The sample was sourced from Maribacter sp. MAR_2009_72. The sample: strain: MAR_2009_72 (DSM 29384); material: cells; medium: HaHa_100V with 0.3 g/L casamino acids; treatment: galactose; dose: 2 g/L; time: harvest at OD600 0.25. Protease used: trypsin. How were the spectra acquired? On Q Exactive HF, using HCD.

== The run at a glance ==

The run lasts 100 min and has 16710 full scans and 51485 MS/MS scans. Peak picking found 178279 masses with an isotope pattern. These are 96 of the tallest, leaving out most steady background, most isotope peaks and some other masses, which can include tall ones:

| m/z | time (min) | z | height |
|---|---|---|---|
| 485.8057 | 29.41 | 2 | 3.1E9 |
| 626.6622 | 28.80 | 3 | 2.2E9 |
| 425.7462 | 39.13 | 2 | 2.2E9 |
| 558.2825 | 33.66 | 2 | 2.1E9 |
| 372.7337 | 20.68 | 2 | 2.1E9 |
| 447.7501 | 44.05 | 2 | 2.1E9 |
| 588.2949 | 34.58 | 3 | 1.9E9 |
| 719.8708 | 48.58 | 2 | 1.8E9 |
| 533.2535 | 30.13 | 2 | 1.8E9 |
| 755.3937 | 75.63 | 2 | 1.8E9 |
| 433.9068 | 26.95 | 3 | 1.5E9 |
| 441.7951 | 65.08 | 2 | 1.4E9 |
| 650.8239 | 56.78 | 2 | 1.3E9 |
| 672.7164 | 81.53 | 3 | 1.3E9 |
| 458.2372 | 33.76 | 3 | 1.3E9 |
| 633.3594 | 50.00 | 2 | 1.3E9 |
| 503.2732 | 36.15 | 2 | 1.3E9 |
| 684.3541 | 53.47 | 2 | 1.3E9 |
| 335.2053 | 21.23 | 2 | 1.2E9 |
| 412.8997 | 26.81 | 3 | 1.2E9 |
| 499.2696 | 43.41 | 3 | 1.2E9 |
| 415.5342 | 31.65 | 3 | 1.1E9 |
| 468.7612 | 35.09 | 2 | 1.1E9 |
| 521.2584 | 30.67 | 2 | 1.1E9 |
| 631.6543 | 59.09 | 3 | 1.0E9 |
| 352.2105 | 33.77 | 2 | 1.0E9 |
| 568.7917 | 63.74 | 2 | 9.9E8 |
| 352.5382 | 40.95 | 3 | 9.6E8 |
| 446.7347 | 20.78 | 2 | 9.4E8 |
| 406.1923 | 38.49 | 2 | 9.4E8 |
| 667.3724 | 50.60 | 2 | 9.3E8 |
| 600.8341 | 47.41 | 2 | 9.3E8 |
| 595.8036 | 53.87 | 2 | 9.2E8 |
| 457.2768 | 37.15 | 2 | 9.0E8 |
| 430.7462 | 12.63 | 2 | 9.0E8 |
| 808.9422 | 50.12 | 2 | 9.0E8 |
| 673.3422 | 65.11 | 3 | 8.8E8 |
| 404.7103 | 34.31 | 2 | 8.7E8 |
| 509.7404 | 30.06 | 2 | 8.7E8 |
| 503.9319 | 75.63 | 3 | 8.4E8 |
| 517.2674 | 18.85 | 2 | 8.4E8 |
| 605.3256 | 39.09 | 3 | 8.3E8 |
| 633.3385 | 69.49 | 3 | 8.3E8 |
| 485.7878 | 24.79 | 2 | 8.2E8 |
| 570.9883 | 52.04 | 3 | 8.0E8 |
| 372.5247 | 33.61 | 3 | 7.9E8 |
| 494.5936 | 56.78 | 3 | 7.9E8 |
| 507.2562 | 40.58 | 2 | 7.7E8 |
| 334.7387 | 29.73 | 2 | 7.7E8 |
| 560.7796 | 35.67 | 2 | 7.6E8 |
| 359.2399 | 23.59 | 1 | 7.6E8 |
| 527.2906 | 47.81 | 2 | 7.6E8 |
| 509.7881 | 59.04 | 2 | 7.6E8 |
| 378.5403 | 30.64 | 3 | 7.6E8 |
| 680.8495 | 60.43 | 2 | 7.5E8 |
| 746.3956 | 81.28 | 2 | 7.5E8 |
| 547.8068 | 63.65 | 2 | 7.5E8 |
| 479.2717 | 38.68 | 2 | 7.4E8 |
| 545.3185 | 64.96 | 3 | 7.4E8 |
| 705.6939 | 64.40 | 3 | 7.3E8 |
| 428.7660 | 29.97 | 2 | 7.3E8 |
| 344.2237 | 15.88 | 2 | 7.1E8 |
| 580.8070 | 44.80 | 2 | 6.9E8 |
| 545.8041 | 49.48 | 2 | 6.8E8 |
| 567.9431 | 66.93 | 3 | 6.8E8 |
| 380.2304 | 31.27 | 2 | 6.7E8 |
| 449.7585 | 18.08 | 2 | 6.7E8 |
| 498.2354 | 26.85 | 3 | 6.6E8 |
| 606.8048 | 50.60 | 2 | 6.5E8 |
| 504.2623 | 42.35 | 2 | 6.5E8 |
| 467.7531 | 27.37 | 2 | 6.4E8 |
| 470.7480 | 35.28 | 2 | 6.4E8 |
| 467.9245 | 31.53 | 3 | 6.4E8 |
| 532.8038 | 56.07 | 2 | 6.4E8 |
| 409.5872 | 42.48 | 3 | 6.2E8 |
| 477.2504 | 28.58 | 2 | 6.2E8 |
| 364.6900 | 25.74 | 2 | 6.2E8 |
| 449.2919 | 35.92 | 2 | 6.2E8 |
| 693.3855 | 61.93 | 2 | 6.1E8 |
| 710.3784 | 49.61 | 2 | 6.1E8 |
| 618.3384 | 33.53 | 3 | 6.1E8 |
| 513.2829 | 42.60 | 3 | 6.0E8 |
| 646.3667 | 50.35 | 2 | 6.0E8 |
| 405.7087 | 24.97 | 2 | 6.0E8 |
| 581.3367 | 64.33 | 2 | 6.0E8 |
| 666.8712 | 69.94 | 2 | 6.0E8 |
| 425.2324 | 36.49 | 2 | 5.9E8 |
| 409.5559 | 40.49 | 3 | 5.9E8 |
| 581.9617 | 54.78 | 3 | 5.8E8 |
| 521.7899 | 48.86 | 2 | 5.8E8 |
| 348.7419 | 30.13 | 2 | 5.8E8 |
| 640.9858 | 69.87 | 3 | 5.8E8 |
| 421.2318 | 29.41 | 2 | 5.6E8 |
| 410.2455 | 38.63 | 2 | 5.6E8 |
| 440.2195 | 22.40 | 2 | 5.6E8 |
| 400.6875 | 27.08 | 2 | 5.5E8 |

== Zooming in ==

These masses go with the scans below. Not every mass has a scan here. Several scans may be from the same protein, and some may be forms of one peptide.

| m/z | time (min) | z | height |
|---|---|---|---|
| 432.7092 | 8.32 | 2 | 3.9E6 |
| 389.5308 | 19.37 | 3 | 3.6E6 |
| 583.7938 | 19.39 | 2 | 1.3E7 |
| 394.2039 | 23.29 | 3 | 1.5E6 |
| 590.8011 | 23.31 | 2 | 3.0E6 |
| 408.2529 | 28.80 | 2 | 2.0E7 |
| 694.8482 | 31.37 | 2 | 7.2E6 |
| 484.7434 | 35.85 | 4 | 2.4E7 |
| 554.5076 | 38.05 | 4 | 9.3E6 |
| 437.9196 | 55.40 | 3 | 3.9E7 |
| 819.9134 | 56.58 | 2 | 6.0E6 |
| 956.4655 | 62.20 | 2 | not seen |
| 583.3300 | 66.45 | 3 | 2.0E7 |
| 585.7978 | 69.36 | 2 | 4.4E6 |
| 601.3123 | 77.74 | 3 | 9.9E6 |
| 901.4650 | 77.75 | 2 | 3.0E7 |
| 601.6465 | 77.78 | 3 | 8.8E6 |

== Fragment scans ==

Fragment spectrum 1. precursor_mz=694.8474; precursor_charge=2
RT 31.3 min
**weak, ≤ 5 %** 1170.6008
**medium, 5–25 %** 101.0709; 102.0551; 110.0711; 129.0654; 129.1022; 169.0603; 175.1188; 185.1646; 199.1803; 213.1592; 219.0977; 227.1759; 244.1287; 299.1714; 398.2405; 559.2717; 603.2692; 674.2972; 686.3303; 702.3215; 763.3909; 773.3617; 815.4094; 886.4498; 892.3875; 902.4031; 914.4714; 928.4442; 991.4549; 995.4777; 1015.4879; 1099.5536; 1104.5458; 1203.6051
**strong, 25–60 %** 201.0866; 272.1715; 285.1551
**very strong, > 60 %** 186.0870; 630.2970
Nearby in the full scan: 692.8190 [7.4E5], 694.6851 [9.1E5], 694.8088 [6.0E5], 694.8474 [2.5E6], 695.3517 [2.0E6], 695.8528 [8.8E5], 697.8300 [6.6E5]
Assignments: [(219.10, "y2+"), (892.39, "y8+"), (991.45, "y9+"), (1104.55, "y10+"), (1203.61, "y11+"), (186.09, "b2+"), (285.16, "b3+"), (398.24, "b4+"), (1099.55, "b10+"), (1170.60, "b11+"), (201.09, "y2-H2O+"), (169.06, "b2-NH3+"), (686.33, "precursor-NH3++"), (185.16, "int VL-CO"), (213.16, "int VL"), (244.13, "int DK"), (101.07, "imm. Q"), (102.06, "imm. E")]
Assignment: GQVLVDKTEEAEA
Probability: 99%
From: Large ribosomal subunit protein bL32 (rpmF, A0A1H4KR70, Maribacter dokdonensis)

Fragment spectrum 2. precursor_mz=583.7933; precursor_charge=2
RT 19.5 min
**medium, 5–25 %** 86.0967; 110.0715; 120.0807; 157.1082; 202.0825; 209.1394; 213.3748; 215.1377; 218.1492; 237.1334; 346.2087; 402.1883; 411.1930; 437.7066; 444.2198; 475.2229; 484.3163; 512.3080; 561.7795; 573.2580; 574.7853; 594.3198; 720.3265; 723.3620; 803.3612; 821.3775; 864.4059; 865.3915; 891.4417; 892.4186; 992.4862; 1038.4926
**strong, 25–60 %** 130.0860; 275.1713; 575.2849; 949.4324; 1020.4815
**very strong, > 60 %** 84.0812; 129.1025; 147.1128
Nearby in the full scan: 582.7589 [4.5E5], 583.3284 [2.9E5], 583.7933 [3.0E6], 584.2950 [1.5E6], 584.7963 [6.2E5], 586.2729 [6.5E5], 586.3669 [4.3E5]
Assignments: [(147.11, "y1+"), (218.15, "y2+"), (275.17, "y3+"), (346.21, "y4+"), (594.32, "y6+"), (723.36, "y7+"), (444.22, "b4+"), (573.26, "b5+"), (720.33, "b6+"), (821.38, "b7+"), (411.19, "b7++"), (892.42, "b8+"), (949.43, "b9+"), (475.22, "b9++"), (1020.48, "b10+"), (129.10, "y1-H2O+"), (130.09, "y1-NH3+"), (803.36, "b7-H2O+"), (402.19, "b7-H2O++"), (437.71, "b8-H2O++"), (574.79, "precursor-H2O++"), (575.28, "precursor-NH3++"), (84.08, "imm. K-NH3"), (120.08, "imm. F")]
Assignment: RTADEFTAGAK
Probability: 99%

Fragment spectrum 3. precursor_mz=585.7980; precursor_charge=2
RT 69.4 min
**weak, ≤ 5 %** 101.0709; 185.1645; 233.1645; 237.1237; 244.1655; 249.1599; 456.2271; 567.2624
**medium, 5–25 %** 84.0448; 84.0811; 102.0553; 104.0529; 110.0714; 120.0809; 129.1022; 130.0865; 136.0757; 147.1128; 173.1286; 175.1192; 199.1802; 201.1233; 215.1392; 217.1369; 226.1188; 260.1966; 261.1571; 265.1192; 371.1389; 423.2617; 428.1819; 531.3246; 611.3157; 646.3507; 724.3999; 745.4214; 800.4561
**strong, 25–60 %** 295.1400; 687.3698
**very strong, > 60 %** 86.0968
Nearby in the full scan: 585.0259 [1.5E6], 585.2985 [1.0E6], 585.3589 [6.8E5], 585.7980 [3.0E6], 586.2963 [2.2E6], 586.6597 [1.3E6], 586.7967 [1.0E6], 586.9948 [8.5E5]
Assignments: [(147.11, "y1+"), (260.20, "y2+"), (423.26, "y3+"), (687.37, "y5+"), (800.46, "y6+"), (371.14, "b4+"), (129.10, "y1-H2O+"), (130.09, "y1-NH3+"), (567.26, "b6-H2O+"), (84.04, "a1+"), (215.14, "int IT"), (237.12, "int TY-CO"), (265.12, "int TY"), (428.18, "int TYY"), (84.08, "imm. K-NH3"), (86.10, "imm. L/I"), (101.07, "imm. Q"), (104.05, "imm. M"), (136.08, "imm. Y")]
Assignment: [Gln->pyro-Glu]-QGAMITYYLK
Probability: 99%

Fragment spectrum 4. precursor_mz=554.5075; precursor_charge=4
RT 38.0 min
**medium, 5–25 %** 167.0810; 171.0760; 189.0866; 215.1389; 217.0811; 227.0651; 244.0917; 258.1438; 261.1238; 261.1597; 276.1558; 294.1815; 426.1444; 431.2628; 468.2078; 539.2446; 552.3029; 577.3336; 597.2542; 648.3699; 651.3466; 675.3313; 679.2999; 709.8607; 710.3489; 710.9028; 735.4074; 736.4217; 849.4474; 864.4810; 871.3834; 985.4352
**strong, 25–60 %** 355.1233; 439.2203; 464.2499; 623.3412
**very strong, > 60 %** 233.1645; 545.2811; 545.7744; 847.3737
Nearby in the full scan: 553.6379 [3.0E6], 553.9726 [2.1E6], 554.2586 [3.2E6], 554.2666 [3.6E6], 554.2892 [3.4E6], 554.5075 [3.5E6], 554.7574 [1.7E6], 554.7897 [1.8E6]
Assignments: [(871.38, "y7+"), (985.44, "y8+"), (679.30, "y12++"), (217.08, "b2+"), (597.25, "b6+"), (710.35, "b7+"), (258.14, "y2-NH3+"), (189.09, "a2+")]
Assignment: TDSVHGIFN[Deamidated]GTVNTDHENQK isolated at M+1
Probability: 85%
Could also be: none of these - 15%

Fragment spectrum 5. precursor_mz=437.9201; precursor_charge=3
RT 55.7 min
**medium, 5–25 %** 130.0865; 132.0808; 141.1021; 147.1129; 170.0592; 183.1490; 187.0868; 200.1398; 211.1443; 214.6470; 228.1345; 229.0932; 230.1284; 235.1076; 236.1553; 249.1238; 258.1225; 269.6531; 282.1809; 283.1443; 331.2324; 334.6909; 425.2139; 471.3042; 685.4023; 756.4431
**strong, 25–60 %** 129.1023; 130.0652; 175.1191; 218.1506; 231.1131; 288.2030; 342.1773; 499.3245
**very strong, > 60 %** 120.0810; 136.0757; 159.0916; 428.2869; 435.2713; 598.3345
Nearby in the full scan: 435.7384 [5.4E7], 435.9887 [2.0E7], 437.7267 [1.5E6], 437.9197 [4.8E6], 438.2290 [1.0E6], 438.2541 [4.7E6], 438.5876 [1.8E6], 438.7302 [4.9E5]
Assignments: [(147.11, "y1+"), (218.15, "y2+"), (331.23, "y3+"), (428.29, "y4+"), (214.65, "y4++"), (499.32, "y5+"), (685.40, "y6+"), (756.44, "y7+"), (228.13, "b2+"), (342.18, "b3+"), (129.10, "y1-H2O+"), (130.09, "y1-NH3+"), (334.69, "y6-NH3++"), (200.14, "a2+"), (282.18, "int APL"), (159.09, "imm. W")]
Assignment: INNLTAWAPLAK
Probability: 99%

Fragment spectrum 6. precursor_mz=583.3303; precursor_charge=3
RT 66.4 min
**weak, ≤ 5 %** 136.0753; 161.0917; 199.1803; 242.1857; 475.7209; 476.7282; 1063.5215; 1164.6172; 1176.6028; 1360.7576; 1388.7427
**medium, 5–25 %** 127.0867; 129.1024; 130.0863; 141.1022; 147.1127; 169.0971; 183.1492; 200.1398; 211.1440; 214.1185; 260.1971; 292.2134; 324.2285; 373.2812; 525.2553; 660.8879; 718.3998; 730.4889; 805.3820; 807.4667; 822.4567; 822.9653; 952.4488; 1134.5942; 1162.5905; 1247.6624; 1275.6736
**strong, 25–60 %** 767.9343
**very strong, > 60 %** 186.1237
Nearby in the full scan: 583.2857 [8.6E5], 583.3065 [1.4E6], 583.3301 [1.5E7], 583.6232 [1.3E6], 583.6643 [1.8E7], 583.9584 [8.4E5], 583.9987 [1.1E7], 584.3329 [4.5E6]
Assignments: [(147.11, "y1+"), (260.20, "y2+"), (373.28, "y3+"), (292.21, "y5++"), (730.49, "y6+"), (660.89, "y11++"), (718.40, "y12++"), (767.93, "y13++"), (214.12, "b2+"), (129.10, "y1-H2O+"), (130.09, "y1-NH3+"), (242.19, "y2-H2O+"), (186.12, "a2+"), (183.15, "int PI-CO"), (211.14, "int PI"), (324.23, "int PIL")]
Assignment: NVVDRFGTEFPILIK
Probability: 99%

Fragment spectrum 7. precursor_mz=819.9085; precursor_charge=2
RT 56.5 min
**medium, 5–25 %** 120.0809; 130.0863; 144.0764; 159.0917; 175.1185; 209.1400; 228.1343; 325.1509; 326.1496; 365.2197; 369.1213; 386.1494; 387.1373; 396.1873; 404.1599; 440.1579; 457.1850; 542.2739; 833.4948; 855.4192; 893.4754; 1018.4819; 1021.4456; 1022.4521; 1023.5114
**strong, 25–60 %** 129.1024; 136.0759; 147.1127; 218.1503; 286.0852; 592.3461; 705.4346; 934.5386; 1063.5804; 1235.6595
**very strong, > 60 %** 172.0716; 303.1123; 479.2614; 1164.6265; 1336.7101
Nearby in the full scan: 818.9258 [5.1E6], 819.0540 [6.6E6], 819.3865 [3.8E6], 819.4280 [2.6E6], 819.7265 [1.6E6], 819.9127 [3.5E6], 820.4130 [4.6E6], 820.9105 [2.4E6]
Assignments: [(147.11, "y1+"), (218.15, "y2+"), (365.22, "y3+"), (479.26, "y4+"), (592.35, "y5+"), (705.43, "y6+"), (833.49, "y7+"), (934.54, "y8+"), (1063.58, "y9+"), (1164.63, "y10+"), (1235.66, "y11+"), (1336.71, "y12+"), (172.07, "b2+"), (303.11, "b3+"), (404.16, "b4+"), (129.10, "y1-H2O+"), (130.09, "y1-NH3+"), (286.09, "b3-NH3+"), (386.15, "b4-H2O+"), (387.14, "b4-NH3+"), (457.19, "b5-H2O+"), (144.08, "a2+"), (228.13, "int IN"), (120.08, "imm. F")]
Assignment: NGMTATETQLINFAK
Probability: 99%

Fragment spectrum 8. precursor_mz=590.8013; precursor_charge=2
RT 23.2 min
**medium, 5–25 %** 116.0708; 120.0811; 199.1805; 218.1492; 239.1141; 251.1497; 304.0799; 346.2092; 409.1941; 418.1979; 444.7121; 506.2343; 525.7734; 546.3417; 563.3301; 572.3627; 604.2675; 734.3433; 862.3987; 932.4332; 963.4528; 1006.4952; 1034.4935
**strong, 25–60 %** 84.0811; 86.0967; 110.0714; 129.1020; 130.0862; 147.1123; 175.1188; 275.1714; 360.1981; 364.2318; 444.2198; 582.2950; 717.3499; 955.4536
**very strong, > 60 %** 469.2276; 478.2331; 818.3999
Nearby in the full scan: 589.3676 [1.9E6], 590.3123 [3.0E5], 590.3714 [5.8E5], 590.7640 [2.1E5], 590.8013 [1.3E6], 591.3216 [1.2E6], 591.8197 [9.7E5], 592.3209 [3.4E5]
Compared with scan 2, this peptide measures about 14.02 Da heavier. The peaks in common include that scan's b4+, y1+, y2+, y3+ and y4+. Moved by the same mass, divided by the ion's charge: that scan's b6+ to 734.34, b7++ to 418.20, b9+ to 963.45, b10+ to 1034.49.
Assignments: [(147.11, "y1+"), (218.15, "y2+"), (275.17, "y3+"), (346.21, "y4+"), (444.22, "b4+"), (734.34, "b6+"), (418.20, "b7++"), (963.45, "b9+"), (1034.49, "b10+"), (129.10, "y1-H2O+"), (130.09, "y1-NH3+"), (1006.50, "y10-H2O+"), (409.19, "b7-H2O++"), (444.71, "b8-H2O++"), (582.30, "precursor-NH3++"), (84.08, "imm. K-NH3"), (120.08, "imm. F")]
Assignment: RTADE[Methyl]FTAGAK
Probability: 85%
Could also be: none of these - 15%

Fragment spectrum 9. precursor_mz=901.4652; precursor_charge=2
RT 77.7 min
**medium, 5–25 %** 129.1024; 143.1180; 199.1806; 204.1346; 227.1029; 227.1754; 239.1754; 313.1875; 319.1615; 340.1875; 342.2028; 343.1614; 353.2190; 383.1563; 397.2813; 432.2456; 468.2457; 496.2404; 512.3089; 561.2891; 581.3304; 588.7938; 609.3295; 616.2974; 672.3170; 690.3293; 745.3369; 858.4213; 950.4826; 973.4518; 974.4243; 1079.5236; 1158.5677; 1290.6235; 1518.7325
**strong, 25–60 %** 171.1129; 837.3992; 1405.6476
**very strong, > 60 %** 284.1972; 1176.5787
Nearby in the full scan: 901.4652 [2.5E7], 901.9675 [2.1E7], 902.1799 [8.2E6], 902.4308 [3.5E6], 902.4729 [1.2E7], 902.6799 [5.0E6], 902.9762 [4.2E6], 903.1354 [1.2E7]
Assignments: [(204.13, "y2+"), (319.16, "y3+"), (432.25, "y4+"), (561.29, "y5+"), (690.33, "y6+"), (837.40, "y7+"), (950.48, "y8+"), (1079.52, "y9+"), (1176.58, "y10+"), (588.79, "y10++"), (1290.62, "y11+"), (1405.65, "y12+"), (1518.73, "y13+"), (171.11, "b2+"), (284.20, "b3+"), (397.28, "b4+"), (512.31, "b5+"), (129.10, "y1-H2O+"), (672.32, "y6-H2O+"), (1158.57, "y10-H2O+"), (609.33, "b6-NH3+"), (143.12, "a2+"), (199.18, "int IL-CO"), (227.10, "int PE"), (227.18, "int IL"), (340.19, "int PEL"), (342.20, "int LLD"), (343.16, "int LDN"), (616.30, "int PELFE"), (745.34, "int PELFEE")]
Assignment: GILLDNPELFEELDGK
Probability: 99%

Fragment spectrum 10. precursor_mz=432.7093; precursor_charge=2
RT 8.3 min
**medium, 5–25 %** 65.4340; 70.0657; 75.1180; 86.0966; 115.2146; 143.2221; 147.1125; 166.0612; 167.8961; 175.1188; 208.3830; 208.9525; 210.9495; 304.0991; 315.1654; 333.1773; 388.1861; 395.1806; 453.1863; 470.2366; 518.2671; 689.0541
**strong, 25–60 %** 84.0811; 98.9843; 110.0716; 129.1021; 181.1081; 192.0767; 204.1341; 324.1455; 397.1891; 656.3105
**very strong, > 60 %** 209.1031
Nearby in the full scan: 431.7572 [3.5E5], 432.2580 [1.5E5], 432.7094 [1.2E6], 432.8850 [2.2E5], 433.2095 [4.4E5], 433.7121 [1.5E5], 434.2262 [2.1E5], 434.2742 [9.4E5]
Assignments: [(147.11, "y1+"), (204.13, "y2+"), (333.18, "y3+"), (470.24, "y4+"), (656.31, "y5+"), (397.19, "y6++"), (209.10, "b2+"), (395.18, "b3+"), (129.10, "y1-H2O+"), (315.17, "y3-H2O+"), (388.19, "y6-H2O++"), (181.11, "a2+"), (324.15, "int HW"), (453.19, "int WHE"), (84.08, "imm. K-NH3"), (110.07, "imm. H")]
Assignment: AHWHEGK
Probability: 99%
From: Large ribosomal subunit protein bL32 (rpmF, A0A1H4KR70, Maribacter dokdonensis)

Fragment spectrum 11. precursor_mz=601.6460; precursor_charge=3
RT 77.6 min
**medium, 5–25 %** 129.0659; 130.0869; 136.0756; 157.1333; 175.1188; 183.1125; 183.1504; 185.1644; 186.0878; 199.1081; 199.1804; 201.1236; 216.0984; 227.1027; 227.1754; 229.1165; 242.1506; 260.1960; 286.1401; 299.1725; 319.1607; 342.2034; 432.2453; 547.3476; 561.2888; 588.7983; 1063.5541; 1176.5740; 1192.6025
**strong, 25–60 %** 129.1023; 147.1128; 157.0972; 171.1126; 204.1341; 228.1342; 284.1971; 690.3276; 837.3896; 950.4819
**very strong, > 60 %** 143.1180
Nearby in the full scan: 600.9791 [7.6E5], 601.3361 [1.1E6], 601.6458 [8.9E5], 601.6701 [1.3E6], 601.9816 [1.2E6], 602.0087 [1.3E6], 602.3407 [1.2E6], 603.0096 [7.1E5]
Assignments: [(147.11, "y1+"), (204.13, "y2+"), (319.16, "y3+"), (432.25, "y4+"), (561.29, "y5+"), (690.33, "y6+"), (837.39, "y7+"), (950.48, "y8+"), (1176.57, "y10+"), (588.80, "y10++"), (171.11, "b2+"), (284.20, "b3+"), (129.10, "y1-H2O+"), (130.09, "y1-NH3+"), (143.12, "a2+"), (199.11, "int PE-CO"), (199.18, "int IL-CO"), (201.12, "int LD-CO"), (227.10, "int PE"), (227.18, "int IL"), (229.12, "int LD"), (286.14, "int LDG"), (342.20, "int LLD")]
Assignment: GILLDNPELFEELDGK isolated at M+1
Probability: 98%

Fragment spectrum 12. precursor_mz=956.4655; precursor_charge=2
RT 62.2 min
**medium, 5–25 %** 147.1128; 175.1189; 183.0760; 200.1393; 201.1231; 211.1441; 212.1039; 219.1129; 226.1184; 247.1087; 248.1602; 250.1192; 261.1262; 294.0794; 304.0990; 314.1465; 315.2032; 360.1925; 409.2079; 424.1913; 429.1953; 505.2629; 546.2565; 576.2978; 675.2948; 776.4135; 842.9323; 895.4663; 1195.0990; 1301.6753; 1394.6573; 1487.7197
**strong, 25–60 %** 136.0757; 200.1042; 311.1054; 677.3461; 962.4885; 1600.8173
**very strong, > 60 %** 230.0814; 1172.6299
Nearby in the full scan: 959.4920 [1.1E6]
Assignments: [(147.11, "y1+"), (248.16, "y2+"), (505.26, "y4+"), (576.30, "y5+"), (677.35, "y6+"), (776.41, "y7+"), (962.49, "y8+"), (1172.63, "y10+"), (1301.68, "y11+"), (1600.82, "y14+"), (311.11, "b2+"), (424.19, "b3+"), (247.11, "b2-CH4SO+"), (360.19, "b3-CH4SO+"), (546.26, "b5-CH4SO+"), (675.29, "b6-CH4SO+"), (200.10, "int AQ"), (201.12, "int VT"), (211.14, "int PI"), (261.13, "int M[Oxidation]L"), (429.20, "int LGEE"), (136.08, "imm. Y")]
Assignment: YM[Oxidation]LGEEPIWVTAQETK isolated at M+1
Probability: 99%

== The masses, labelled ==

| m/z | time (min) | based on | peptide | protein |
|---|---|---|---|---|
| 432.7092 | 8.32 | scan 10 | AHWHEGK | rpmF |
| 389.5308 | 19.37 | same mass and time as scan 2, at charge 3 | RTADEFTAGAK | - |
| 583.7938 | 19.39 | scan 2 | RTADEFTAGAK | - |
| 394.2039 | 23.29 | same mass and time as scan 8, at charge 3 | RTADE[Methyl]FTAGAK | - |
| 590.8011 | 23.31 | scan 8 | RTADE[Methyl]FTAGAK | - |
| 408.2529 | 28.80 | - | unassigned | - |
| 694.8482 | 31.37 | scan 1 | GQVLVDKTEEAEA | rpmF |
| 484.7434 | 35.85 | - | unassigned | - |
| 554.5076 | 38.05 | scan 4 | TDSVHGIFN[Deamidated]GTVNTDHENQK isolated at M+1 | - |
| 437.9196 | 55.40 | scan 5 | INNLTAWAPLAK | - |
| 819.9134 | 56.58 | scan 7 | NGMTATETQLINFAK | - |
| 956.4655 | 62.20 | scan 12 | YM[Oxidation]LGEEPIWVTAQETK isolated at M+1 | - |
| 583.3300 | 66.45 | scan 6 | NVVDRFGTEFPILIK | - |
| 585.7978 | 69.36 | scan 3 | [Gln->pyro-Glu]-QGAMITYYLK | - |
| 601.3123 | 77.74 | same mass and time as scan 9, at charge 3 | GILLDNPELFEELDGK | - |
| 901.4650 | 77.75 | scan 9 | GILLDNPELFEELDGK | - |
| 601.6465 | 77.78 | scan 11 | GILLDNPELFEELDGK isolated at M+1 | - |

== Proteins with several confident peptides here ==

- Scans 1 and 10: 2 peptides of Large ribosomal subunit protein bL32 (rpmF, A0A1H4KR70, Maribacter dokdonensis). These scans cover residues 42-48 and 53-65 of its 65 residues.